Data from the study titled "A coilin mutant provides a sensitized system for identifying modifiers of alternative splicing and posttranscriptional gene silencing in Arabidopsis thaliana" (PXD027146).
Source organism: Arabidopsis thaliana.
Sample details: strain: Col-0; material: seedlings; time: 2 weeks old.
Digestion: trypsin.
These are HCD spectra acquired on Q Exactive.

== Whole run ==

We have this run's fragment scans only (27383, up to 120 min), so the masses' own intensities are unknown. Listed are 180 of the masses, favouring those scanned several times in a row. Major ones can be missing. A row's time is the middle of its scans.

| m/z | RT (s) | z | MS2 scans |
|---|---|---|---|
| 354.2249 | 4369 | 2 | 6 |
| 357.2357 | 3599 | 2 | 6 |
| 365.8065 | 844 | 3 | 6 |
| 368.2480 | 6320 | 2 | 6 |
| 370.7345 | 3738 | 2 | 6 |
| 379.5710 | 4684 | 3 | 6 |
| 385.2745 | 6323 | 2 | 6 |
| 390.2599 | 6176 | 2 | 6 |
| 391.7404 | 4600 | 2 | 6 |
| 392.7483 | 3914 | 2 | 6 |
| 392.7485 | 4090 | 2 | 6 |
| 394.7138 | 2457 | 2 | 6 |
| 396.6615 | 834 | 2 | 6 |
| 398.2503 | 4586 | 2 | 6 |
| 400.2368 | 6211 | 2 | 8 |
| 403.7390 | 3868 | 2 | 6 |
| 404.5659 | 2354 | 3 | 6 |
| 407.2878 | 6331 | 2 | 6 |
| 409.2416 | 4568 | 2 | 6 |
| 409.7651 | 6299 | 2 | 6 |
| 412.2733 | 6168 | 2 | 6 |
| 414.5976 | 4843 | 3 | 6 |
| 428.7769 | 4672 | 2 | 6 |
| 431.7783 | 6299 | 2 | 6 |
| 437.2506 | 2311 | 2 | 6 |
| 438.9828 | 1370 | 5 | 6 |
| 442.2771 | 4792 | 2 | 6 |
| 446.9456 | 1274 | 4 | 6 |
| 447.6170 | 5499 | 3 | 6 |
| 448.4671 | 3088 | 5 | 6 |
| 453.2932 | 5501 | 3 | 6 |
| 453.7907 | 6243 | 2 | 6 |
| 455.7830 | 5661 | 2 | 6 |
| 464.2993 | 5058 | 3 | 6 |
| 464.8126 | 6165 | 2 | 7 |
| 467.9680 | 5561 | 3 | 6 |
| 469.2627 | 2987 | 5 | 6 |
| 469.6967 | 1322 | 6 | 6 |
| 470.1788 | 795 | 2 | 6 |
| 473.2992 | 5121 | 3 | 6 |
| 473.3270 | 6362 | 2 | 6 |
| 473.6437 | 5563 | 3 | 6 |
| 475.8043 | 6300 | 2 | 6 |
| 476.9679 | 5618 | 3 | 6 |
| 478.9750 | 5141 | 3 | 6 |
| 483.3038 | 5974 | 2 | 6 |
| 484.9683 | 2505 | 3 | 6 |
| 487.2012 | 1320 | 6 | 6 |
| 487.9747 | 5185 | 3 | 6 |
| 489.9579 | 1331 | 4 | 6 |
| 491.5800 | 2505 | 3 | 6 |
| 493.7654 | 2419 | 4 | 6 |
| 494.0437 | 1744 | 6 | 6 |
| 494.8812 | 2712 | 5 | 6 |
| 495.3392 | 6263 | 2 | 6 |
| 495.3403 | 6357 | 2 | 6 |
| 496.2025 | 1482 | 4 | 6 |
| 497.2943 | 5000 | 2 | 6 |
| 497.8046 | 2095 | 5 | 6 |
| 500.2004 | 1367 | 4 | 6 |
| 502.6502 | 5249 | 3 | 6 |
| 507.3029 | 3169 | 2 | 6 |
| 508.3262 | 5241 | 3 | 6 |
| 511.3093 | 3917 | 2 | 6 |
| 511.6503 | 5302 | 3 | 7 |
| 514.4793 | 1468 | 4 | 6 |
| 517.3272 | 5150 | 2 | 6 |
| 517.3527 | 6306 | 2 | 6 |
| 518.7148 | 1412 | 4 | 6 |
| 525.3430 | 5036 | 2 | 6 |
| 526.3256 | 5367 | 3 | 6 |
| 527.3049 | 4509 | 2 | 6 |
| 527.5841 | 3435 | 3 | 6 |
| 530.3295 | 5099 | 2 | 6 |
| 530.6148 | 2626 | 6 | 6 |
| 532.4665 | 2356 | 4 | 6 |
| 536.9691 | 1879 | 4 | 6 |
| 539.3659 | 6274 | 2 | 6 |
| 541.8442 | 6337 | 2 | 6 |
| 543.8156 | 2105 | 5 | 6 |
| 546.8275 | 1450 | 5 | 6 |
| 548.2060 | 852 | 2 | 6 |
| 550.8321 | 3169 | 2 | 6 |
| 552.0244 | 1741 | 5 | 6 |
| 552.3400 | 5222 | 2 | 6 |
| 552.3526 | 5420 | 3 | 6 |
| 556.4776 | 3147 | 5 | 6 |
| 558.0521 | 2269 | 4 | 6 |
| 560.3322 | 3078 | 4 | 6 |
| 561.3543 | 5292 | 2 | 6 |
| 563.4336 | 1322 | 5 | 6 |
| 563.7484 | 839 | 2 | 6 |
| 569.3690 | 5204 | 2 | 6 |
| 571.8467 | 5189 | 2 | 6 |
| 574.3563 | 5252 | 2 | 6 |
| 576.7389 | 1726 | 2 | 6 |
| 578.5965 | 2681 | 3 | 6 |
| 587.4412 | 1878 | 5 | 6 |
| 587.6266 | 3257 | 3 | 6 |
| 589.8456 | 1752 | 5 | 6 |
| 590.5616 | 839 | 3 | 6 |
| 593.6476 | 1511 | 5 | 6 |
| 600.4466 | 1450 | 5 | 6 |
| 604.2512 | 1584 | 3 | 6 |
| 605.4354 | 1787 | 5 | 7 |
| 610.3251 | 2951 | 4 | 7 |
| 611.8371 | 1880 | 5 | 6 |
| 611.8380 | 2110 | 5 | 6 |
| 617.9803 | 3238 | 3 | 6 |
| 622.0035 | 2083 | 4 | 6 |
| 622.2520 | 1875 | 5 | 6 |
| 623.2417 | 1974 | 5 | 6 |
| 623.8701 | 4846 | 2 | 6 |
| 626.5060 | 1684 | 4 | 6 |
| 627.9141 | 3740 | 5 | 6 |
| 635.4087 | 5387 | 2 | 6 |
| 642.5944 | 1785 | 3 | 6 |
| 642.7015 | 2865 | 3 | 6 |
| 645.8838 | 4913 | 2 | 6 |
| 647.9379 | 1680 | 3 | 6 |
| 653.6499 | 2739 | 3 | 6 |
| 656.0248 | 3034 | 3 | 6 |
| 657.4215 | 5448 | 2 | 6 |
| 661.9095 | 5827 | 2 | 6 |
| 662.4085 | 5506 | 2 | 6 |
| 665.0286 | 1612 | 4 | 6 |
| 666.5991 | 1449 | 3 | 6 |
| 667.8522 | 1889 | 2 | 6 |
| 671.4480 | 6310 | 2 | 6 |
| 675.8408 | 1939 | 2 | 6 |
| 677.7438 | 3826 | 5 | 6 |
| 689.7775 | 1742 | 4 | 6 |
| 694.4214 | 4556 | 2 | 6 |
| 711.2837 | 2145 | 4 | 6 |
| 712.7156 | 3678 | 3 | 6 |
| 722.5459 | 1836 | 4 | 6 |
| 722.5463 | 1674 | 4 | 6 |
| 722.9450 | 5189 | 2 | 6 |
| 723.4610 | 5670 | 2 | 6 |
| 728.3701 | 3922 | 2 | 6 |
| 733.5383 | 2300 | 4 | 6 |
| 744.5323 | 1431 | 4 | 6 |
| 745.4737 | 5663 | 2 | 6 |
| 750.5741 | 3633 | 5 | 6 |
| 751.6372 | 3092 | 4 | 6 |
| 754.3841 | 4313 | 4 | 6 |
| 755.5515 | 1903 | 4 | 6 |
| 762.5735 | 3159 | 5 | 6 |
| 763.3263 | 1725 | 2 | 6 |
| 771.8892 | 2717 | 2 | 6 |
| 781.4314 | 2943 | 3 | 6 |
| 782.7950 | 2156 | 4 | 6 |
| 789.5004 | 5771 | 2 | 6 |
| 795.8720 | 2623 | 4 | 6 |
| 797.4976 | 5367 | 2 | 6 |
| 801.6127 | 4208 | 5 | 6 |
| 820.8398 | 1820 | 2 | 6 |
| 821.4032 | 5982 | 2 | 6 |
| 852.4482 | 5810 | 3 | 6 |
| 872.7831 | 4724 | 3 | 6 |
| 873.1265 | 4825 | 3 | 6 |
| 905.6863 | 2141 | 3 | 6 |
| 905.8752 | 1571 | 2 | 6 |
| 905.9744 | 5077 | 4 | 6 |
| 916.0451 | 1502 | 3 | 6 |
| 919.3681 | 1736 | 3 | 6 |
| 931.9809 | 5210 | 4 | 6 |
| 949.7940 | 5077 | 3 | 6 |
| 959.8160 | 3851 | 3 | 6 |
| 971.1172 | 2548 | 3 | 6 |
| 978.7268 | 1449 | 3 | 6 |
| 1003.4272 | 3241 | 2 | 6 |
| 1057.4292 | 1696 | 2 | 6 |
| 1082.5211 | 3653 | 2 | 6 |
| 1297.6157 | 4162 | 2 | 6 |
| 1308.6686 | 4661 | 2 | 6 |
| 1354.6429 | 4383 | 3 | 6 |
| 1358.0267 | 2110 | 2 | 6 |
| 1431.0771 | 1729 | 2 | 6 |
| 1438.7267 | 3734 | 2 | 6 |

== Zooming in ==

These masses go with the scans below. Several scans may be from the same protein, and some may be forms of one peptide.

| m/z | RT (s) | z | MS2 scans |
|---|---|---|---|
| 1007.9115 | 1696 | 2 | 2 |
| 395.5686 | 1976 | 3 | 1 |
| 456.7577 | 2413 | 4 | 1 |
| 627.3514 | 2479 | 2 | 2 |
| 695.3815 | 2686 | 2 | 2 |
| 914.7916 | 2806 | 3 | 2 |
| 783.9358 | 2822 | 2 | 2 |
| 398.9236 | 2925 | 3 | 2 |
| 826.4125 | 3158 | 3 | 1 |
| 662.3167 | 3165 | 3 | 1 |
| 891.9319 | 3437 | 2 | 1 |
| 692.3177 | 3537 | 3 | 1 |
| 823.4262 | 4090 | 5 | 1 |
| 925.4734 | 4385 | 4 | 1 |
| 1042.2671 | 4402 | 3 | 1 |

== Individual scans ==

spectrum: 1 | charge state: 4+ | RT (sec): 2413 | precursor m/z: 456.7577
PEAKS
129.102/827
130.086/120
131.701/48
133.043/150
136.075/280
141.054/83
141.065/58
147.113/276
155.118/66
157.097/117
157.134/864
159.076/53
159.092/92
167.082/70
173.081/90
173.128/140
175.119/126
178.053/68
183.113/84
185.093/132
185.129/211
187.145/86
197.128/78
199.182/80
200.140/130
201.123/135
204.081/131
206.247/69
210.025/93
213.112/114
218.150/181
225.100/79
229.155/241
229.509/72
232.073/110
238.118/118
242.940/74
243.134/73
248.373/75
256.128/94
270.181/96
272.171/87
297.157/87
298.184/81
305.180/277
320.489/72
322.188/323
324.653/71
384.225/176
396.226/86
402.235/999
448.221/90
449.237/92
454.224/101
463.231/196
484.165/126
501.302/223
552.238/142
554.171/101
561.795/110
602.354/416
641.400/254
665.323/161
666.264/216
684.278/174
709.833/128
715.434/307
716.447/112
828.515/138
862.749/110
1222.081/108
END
First choice: ALC(cam)ADHSIKLLTVPSAK
Assignment confidence: 0.99
Peaks accounted for: 147.113: y1; 218.150: y2; 305.180: y3; 402.235: y4; 501.302: y5; 602.354: y6; 715.434: y7; 828.515: y8; 185.129: b2; 129.102: y1-H2O; 130.086: y1-NH3; 200.140: y2-H2O; 201.123: y2-NH3; 384.225: y4-H2O; 157.134: a2; 238.118: internal-PSA-H2O; 256.128: internal-PSA; 133.043: imm. C(cam)

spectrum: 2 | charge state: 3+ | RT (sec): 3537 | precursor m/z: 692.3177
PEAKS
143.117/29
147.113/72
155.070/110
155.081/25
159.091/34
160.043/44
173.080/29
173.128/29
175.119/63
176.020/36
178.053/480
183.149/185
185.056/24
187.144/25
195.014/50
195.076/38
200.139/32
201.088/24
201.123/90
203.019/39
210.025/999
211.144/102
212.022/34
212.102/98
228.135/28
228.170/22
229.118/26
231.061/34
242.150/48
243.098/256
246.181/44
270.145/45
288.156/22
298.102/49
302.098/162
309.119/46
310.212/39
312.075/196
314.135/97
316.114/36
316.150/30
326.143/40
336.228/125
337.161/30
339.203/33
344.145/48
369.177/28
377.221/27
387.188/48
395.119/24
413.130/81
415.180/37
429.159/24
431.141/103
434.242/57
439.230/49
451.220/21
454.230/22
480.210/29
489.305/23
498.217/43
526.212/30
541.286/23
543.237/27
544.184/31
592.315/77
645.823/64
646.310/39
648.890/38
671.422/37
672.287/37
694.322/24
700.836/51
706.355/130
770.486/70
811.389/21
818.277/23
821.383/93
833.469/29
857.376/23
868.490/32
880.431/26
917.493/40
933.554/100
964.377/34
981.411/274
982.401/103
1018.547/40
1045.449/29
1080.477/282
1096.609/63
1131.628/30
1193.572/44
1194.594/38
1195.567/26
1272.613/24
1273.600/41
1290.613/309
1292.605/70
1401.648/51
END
First choice: (ac)-AEADDIQPIVC(cam)DNGTGMVK
Assignment confidence: 0.99
Peaks accounted for: 147.113: y1; 246.181: y2; 377.221: y3; 434.242: y4; 592.315: y6; 706.355: y7; 821.383: y8; 981.411: y9; 1080.477: y10; 1193.572: y11; 1290.613: y12; 243.098: b2; 314.135: b3; 429.159: b4; 544.184: b5; 228.170: y2-H2O; 964.377: y9-NH3; 1272.613: y12-H2O; 1273.600: y12-NH3; 1401.648: y13-NH3; 700.836: y13-H2O++; 298.102: internal-EAD-H2O; 302.098: internal-ADD; 310.212: internal-PIV; 316.114: internal-EAD; 339.203: internal-IQP; 344.145: internal-DDI; 415.180: internal-ADDI; 431.141: internal-EADD; 454.230: internal-DIQP

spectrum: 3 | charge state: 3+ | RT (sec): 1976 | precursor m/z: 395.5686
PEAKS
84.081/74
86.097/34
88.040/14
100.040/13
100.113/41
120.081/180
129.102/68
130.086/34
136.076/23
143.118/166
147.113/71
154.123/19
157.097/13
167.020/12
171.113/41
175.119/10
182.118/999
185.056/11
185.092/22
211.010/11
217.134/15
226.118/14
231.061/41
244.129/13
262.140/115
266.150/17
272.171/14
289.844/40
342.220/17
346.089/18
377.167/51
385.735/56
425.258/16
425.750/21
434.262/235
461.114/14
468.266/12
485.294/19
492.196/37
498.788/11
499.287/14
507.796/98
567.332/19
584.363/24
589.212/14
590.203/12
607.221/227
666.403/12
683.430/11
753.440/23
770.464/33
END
First choice: AVFPSVVGRPR
Assignment confidence: 0.99
Peaks accounted for: 175.119: y1; 272.171: y2; 485.294: y4; 584.363: y5; 683.430: y6; 342.220: y6++; 770.464: y7; 385.735: y7++; 434.262: y8++; 289.844: y8+++; 507.796: y9++; 171.113: b2; 468.266: y4-NH3; 567.332: y5-NH3; 666.403: y6-NH3; 753.440: y7-NH3; 425.258: y8-H2O++; 425.750: y8-NH3++; 498.788: y9-H2O++; 499.287: y9-NH3++; 143.118: a2; 120.081: imm. F

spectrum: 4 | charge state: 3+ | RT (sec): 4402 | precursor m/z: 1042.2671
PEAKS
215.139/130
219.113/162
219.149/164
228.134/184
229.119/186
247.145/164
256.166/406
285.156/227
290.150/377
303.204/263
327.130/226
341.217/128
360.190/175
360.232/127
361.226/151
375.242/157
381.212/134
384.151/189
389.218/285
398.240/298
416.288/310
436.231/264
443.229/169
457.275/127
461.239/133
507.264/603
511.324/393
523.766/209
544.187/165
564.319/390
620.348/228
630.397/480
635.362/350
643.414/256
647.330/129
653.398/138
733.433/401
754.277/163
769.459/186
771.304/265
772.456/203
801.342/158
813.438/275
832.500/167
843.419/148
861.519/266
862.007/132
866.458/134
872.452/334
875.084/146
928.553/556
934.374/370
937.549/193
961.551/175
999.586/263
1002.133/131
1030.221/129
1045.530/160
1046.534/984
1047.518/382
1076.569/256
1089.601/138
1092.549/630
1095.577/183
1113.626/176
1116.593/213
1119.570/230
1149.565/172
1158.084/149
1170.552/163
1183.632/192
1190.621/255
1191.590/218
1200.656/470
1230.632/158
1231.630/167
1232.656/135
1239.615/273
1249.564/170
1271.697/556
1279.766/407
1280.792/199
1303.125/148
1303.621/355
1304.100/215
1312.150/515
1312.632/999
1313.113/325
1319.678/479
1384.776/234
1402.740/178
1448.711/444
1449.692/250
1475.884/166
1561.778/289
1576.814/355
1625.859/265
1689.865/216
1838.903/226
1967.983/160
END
First choice: IGVQIIQNALKTPVYTIASNAGVEGAVIVGK at M+1
Assignment confidence: 0.99
Peaks accounted for: 303.204: y3; 416.288: y4; 643.414: y7; 772.456: y8; 928.553: y10; 999.586: y11; 1113.626: y12; 1200.656: y13; 1271.697: y14; 1384.776: y15; 398.240: b4; 511.324: b5; 937.549: b9; 1279.766: b12; 1475.884: b14; 1183.632: y13-NH3; 381.212: b4-NH3; 228.134: internal-AGV; 285.156: internal-GVQ; 341.217: internal-VQI; 360.190: internal-PVY; 461.239: internal-TPVY

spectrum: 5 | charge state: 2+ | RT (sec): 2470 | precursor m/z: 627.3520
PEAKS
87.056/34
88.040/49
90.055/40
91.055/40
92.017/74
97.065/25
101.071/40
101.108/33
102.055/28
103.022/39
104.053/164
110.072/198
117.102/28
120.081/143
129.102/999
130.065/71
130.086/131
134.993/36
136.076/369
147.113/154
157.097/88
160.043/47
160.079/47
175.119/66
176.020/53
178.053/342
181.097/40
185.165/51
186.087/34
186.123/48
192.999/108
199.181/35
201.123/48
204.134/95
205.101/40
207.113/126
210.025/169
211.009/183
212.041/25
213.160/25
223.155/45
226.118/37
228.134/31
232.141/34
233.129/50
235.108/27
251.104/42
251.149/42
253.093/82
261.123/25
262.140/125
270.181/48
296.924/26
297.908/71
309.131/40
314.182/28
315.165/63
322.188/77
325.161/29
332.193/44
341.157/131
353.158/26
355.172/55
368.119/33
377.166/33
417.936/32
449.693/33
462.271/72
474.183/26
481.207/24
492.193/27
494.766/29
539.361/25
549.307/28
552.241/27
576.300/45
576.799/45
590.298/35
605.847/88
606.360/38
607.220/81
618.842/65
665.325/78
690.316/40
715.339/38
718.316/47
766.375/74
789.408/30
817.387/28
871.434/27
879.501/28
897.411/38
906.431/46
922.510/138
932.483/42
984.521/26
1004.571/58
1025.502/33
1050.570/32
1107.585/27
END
First choice: no confident match

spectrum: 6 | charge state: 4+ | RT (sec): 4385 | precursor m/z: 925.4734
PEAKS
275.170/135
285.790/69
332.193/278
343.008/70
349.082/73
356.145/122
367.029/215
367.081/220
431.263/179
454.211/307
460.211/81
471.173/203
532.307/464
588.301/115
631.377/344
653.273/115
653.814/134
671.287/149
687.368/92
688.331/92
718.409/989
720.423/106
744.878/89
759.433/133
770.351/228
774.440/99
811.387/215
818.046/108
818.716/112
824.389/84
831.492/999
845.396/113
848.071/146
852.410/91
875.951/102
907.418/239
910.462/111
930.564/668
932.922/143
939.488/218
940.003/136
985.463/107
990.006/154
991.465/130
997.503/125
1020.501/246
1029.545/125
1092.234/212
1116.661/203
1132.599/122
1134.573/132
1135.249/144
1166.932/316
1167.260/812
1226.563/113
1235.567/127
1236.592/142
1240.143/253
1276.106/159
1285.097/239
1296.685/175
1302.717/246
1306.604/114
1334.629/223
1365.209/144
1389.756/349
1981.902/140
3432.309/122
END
First choice: VTPEEDSLVHISQASLDC(cam)TVKSGESVVLSVTVGGAK
Assignment confidence: 0.99
Peaks accounted for: 275.170: y3; 332.193: y4; 431.263: y5; 532.307: y6; 631.377: y7; 718.409: y8; 831.492: y9; 930.564: y10; 1116.661: y12; 1302.717: y14; 1389.756: y15; 759.433: y16++; 939.488: y19++; 1132.599: y23++; 1240.143: y25++; 1296.685: y26++; 1365.209: y27++; 910.462: y27+++; 1134.573: y33+++; 1166.932: y34+++; 671.287: b6; 1981.902: b18; 991.465: b18++; 818.716: b23+++; 653.273: b6-H2O; 744.878: b14-H2O++; 356.145: internal-PEE; 471.173: internal-PEED; 1167.260: y34+++ M+1

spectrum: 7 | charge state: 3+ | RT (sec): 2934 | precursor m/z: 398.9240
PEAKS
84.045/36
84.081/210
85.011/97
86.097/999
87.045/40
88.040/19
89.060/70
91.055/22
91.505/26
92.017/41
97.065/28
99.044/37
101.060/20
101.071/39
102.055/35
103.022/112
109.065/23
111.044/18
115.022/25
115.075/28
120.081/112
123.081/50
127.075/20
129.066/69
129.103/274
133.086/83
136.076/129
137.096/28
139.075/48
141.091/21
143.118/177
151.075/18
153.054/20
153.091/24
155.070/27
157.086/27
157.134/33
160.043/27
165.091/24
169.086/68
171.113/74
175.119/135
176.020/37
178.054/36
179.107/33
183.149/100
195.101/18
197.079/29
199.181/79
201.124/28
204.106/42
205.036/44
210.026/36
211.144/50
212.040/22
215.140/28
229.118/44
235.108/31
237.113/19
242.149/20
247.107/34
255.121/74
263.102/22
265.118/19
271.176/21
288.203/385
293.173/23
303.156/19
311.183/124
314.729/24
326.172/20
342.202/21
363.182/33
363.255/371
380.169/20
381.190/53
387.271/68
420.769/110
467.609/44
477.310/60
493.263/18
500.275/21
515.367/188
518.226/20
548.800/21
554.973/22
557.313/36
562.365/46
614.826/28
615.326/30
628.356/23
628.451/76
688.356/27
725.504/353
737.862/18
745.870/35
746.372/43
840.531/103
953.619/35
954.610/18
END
First choice: AGIIDPLKVIR
Assignment confidence: 0.99
Peaks accounted for: 175.119: y1; 288.203: y2; 387.271: y3; 515.367: y4; 628.451: y5; 314.729: y5++; 725.504: y6; 363.255: y6++; 840.531: y7; 420.769: y7++; 953.619: y8; 477.310: y8++; 562.365: y10++; 129.066: b2; 242.149: b3; 271.176: y2-NH3; 101.071: a2; 143.118: internal-GI-CO; 171.113: internal-GI; 183.149: internal-PL-CO; 201.124: internal-ID-CO; 211.144: internal-PL; 229.118: internal-ID; 326.172: internal-IDP; 342.202: internal-IID; 84.081: imm. K-NH3; 86.097: imm. L/I; 88.040: imm. D

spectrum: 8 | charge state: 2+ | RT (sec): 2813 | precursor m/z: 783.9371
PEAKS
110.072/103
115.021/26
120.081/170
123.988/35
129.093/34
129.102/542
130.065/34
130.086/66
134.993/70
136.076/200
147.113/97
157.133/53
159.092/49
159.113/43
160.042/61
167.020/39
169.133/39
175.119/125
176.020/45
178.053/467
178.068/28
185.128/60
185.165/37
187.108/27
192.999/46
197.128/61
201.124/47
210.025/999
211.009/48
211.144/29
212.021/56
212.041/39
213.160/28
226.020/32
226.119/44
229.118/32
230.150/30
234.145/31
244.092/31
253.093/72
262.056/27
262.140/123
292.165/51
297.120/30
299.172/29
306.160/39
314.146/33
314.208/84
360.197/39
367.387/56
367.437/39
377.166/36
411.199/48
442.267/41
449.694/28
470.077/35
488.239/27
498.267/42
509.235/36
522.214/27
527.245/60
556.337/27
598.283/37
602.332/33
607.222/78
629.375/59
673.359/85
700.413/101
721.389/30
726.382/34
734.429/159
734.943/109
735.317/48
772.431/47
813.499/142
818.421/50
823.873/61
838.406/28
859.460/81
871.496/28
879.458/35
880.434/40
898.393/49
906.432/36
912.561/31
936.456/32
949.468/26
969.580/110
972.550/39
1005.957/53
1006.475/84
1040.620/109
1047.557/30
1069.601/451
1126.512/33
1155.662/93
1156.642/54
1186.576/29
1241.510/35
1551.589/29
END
First choice: Q(-nh3)ATKDAGVIAGLNVAR
Assignment confidence: 0.40
Peaks accounted for: 175.119: y1; 629.375: y6; 700.413: y7; 813.499: y8; 912.561: y9; 969.580: y10; 1040.620: y11; 1155.662: y12; 527.245: b5; 598.283: b6; 498.267: b11++; 509.235: b5-H2O

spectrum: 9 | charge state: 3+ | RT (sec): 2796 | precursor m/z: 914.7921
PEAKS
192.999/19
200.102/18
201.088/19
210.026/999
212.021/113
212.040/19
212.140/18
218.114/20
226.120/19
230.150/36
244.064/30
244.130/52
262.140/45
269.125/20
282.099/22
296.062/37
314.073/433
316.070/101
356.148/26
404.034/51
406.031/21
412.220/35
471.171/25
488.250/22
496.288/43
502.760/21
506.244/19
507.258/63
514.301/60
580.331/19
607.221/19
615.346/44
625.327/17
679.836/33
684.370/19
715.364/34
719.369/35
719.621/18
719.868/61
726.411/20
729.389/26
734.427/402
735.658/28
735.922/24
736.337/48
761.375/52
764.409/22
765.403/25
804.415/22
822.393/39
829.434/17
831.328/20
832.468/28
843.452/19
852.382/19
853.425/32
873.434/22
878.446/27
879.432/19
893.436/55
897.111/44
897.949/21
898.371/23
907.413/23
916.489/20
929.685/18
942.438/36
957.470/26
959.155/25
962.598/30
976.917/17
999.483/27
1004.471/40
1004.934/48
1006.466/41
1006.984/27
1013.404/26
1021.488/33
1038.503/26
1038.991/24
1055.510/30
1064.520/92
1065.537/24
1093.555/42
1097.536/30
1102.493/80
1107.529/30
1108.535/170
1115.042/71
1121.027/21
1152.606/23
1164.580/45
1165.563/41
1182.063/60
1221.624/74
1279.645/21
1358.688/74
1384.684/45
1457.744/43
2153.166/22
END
First choice: NATKVTPEEDSLVHISQASLDC(cam)TVK
Assignment confidence: 0.99
Peaks accounted for: 507.258: y4; 822.393: y7; 893.436: y8; 1021.488: y9; 1108.535: y10; 1221.624: y11; 1358.688: y12; 679.836: y12++; 1457.744: y13; 729.389: y13++; 829.434: y15++; 1064.520: y19++; 1115.042: y20++; 1164.580: y21++; 514.301: b5; 615.346: b6; 1384.684: b13; 761.375: b14++; 1004.471: y9-NH3; 878.446: y16-NH3++; 1006.984: y18-H2O++; 1055.510: y19-H2O++; 269.125: b3-H2O; 496.288: b5-H2O; 412.220: b8-H2O++; 356.148: internal-PEE; 471.171: internal-PEED

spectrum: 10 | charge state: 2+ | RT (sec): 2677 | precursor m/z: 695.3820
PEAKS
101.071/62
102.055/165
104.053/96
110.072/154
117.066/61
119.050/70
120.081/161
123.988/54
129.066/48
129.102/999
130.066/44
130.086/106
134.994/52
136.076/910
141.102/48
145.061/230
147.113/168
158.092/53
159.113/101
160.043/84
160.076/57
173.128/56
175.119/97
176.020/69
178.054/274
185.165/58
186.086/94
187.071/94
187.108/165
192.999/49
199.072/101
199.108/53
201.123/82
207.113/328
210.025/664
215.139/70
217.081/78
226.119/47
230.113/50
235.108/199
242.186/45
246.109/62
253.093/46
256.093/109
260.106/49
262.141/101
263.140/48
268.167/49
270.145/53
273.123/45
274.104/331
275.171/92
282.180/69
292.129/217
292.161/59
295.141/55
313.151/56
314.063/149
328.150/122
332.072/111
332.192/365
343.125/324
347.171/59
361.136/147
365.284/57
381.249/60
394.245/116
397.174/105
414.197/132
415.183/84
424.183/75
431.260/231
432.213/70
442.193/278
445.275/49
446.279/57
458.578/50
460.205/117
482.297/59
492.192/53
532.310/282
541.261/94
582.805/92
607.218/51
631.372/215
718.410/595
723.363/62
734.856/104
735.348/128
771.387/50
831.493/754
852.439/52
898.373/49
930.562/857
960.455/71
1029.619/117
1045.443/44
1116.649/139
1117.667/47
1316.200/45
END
Compared with scan 6, the neutral mass is about 2309.12 Da lighter. Recurring here: scan 6's y3, y4, y5, y6, y7, y8, y9 and y10.
First choice: SGESVVLSVTVGGAK
Assignment confidence: 0.99
Peaks accounted for: 147.113: y1; 275.171: y3; 332.192: y4; 431.260: y5; 532.310: y6; 631.372: y7; 718.410: y8; 831.493: y9; 930.562: y10; 1029.619: y11; 145.061: b2; 274.104: b3; 361.136: b4; 460.205: b5; 129.102: y1-H2O; 130.086: y1-NH3; 201.123: y2-NH3; 256.093: b3-H2O; 343.125: b4-H2O; 442.193: b5-H2O; 541.261: b6-H2O; 117.066: a2; 246.109: a3; 186.086: internal-GGA; 102.055: imm. E

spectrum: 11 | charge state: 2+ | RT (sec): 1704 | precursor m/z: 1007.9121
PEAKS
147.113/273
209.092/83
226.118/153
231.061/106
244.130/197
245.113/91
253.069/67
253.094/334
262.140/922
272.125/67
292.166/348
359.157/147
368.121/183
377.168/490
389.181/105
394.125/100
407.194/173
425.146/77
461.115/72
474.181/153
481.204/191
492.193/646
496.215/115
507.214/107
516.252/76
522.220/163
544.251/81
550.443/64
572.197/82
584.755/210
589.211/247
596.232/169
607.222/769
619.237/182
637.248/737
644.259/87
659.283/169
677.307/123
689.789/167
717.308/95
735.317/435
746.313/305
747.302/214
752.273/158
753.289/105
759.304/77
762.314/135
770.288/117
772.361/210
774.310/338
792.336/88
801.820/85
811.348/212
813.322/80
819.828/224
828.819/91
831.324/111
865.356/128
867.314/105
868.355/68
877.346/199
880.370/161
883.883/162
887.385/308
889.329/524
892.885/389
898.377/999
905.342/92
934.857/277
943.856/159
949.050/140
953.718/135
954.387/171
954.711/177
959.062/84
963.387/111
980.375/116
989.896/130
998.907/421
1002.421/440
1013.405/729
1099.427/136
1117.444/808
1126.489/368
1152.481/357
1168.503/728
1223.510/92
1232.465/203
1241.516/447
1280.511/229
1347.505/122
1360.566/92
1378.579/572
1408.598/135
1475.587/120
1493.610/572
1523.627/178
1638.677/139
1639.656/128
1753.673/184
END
First choice: unknown

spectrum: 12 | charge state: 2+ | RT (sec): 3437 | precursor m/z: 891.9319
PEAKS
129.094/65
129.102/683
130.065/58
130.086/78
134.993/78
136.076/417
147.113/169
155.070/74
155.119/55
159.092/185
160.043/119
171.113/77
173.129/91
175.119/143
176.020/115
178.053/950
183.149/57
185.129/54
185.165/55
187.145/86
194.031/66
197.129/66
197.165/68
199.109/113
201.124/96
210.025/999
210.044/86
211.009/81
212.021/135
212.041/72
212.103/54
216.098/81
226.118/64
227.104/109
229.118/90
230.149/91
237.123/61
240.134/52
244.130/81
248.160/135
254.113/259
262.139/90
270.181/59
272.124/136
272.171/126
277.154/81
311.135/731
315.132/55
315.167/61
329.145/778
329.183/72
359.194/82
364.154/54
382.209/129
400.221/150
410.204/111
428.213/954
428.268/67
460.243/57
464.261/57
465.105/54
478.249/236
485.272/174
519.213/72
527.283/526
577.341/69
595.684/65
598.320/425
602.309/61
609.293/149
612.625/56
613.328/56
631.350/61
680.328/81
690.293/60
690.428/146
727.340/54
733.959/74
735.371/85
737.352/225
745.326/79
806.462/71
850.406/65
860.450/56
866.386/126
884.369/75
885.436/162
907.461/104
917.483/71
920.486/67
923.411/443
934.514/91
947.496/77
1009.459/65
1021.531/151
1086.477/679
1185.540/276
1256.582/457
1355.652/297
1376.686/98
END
First choice: (ac)-AGTGVVAVYGEGAMTETK
Assignment confidence: 0.99
Peaks accounted for: 147.113: y1; 248.160: y2; 478.249: y4; 609.293: y5; 680.328: y6; 737.352: y7; 866.386: y8; 923.411: y9; 1086.477: y10; 1185.540: y11; 1256.582: y12; 1355.652: y13; 272.124: b3; 329.145: b4; 428.213: b5; 527.283: b6; 598.320: b7; 860.450: b9; 129.102: y1-H2O; 130.086: y1-NH3; 230.149: y2-H2O; 359.194: y3-H2O; 460.243: y4-H2O; 254.113: b3-H2O; 311.135: b4-H2O; 410.204: b5-H2O; 244.130: a3; 400.221: a5; 171.113: internal-VA; 216.098: internal-GTG; 270.181: internal-VVA; 315.132: internal-GEGA; 315.167: internal-GTGV; 136.076: imm. Y

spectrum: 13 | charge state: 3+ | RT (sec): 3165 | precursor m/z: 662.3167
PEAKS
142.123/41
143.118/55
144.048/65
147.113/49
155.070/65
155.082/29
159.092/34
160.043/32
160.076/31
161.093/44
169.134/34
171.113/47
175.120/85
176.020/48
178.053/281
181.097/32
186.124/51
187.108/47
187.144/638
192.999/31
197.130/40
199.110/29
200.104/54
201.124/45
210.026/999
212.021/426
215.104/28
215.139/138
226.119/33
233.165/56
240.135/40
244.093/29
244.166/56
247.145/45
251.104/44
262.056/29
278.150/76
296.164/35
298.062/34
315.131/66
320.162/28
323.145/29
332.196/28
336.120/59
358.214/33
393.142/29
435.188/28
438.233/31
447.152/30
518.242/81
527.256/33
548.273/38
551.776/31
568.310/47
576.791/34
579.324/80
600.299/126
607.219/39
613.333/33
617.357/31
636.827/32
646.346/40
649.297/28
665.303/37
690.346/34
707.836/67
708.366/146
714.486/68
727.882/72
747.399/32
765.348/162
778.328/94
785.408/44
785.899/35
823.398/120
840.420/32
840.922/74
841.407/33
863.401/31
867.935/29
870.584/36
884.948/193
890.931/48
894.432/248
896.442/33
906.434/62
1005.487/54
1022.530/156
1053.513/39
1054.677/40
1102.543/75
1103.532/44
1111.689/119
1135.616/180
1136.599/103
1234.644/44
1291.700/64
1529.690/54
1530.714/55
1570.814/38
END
First choice: SREEFEKFVFDDPPTAA
Assignment confidence: 0.90
Peaks accounted for: 161.093: y2; 649.297: b5; 778.328: b6; 906.434: b7; 1053.513: b8; 527.256: b8++; 576.791: b9++; 707.836: b11++; 1529.690: b12; 765.348: b12++; 438.233: y5-H2O; 518.242: b8-H2O++

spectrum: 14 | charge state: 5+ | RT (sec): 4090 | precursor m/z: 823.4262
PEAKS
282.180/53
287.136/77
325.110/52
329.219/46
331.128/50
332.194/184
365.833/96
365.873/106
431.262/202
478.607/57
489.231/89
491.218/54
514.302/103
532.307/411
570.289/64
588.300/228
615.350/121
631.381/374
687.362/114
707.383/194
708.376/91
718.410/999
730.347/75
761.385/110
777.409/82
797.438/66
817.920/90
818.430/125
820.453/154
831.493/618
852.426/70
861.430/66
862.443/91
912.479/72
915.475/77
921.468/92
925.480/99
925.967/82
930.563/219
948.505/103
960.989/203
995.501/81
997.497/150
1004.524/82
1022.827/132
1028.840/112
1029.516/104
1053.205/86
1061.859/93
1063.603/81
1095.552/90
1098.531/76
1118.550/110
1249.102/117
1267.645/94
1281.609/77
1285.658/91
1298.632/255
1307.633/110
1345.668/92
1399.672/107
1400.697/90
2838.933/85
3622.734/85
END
Compared with scan 6, this peptide measures about 414.23 Da heavier. Recurring here: that scan's y4, y5, y6, y7, y8, y9 and y10.
First choice: NATKVTPEEDSLVHISQASLDC(cam)TVKSGESVVLSVTVGGAK
Assignment confidence: 0.90
Peaks accounted for: 332.194: y4; 431.262: y5; 532.307: y6; 631.381: y7; 718.410: y8; 831.493: y9; 930.563: y10; 287.136: b3; 514.302: b5; 615.350: b6; 761.385: b14++; 817.920: b15++; 861.430: b16++; 925.480: b17++; 960.989: b18++; 1118.550: b21++; 1249.102: b23++; 1298.632: b24++; 1028.840: b29+++; 1061.859: b30+++; 852.426: b16-H2O++; 995.501: b19-H2O++; 329.219: internal-TKV

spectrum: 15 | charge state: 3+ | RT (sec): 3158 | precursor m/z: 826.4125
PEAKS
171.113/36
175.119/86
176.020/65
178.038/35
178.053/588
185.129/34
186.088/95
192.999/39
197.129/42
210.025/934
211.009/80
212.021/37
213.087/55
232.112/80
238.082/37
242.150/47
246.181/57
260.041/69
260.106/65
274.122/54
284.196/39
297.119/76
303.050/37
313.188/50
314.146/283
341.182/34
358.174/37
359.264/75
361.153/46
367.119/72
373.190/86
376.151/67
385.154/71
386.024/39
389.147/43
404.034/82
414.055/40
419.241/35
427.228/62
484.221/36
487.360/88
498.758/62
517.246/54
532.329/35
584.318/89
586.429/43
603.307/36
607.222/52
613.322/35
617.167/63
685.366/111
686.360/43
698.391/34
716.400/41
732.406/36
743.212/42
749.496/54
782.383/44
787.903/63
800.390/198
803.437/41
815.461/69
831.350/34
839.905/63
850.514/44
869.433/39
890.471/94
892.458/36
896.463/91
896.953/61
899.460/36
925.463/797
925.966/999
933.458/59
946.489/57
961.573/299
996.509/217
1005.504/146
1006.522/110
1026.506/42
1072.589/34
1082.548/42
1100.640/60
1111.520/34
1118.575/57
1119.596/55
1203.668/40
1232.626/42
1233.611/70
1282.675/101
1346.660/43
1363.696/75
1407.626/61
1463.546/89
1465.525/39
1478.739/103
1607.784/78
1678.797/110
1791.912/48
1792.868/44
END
First choice: NAQLC(cam)VLAEDC(cam)NQPDYVKLVK
Assignment confidence: 0.99
Peaks accounted for: 246.181: y2; 359.264: y3; 487.360: y4; 586.429: y5; 749.496: y6; 961.573: y8; 1203.668: y10; 1363.696: y11; 1478.739: y12; 1607.784: y13; 1678.797: y14; 839.905: y14++; 1791.912: y15; 896.463: y15++; 1082.548: y18++; 186.088: b2; 314.146: b3; 427.228: b4; 1072.589: y9-NH3; 1346.660: y11-NH3; 297.119: b3-NH3; 782.383: b7-NH3

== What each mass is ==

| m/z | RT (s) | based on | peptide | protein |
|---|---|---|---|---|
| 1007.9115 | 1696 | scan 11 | no label | - |
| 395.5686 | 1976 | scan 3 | AVFPSVVGRPR | ACT2 (or a close relative) |
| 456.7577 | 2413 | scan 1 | ALC(cam)ADHSIKLLTVPSAK | RPS12C |
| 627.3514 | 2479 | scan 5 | no label | - |
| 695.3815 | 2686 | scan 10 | SGESVVLSVTVGGAK | HDT2 |
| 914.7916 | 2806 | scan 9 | NATKVTPEEDSLVHISQASLDC(cam)TVK | HDT2 |
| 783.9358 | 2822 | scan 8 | Q(-nh3)ATKDAGVIAGLNVAR (only a guess) | BIP1 (or a close relative), if the peptide is right |
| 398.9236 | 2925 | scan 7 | AGIIDPLKVIR | CPN60 (or a close relative) |
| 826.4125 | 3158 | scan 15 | NAQLC(cam)VLAEDC(cam)NQPDYVKLVK | RPS12C |
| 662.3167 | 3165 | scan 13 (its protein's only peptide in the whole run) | SREEFEKFVFDDPPTAA | AIG2B (rests on one peptide) |
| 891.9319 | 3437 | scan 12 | (ac)-AGTGVVAVYGEGAMTETK | PDX11 (or a close relative) |
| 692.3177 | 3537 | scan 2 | (ac)-AEADDIQPIVC(cam)DNGTGMVK | ACT2 |
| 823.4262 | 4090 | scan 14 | NATKVTPEEDSLVHISQASLDC(cam)TVKSGESVVLSVTVGGAK | HDT2 |
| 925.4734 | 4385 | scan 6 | VTPEEDSLVHISQASLDC(cam)TVKSGESVVLSVTVGGAK | HDT2 |
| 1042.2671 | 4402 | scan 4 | IGVQIIQNALKTPVYTIASNAGVEGAVIVGK at M+1 | CPN60 |

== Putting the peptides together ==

- Scans 1 and 15: 2 peptides of Small ribosomal subunit protein eS12y (RPS12C, Q9SKZ3). These scans cover residues 59-96 of its 144 residues.
- Scans 2 and 3: 2 peptides of Actin-2 (ACT2, Q96292). These scans cover residues 2-20 and 31-41 of its 377 residues. 1 of the peptides could also come from a close relative.
- Scans 4 and 7: 2 peptides of Chaperonin CPN60, mitochondrial (CPN60, P29197). These scans cover residues 468-498 and 522-532 of its 577 residues. 1 of the peptides could also come from a close relative.
- Scans 6, 9, 10 and 14: 4 peptides of Histone deacetylase HDT2 (HDT2, Q56WH4). These scans cover residues 12-51 of its 306 residues.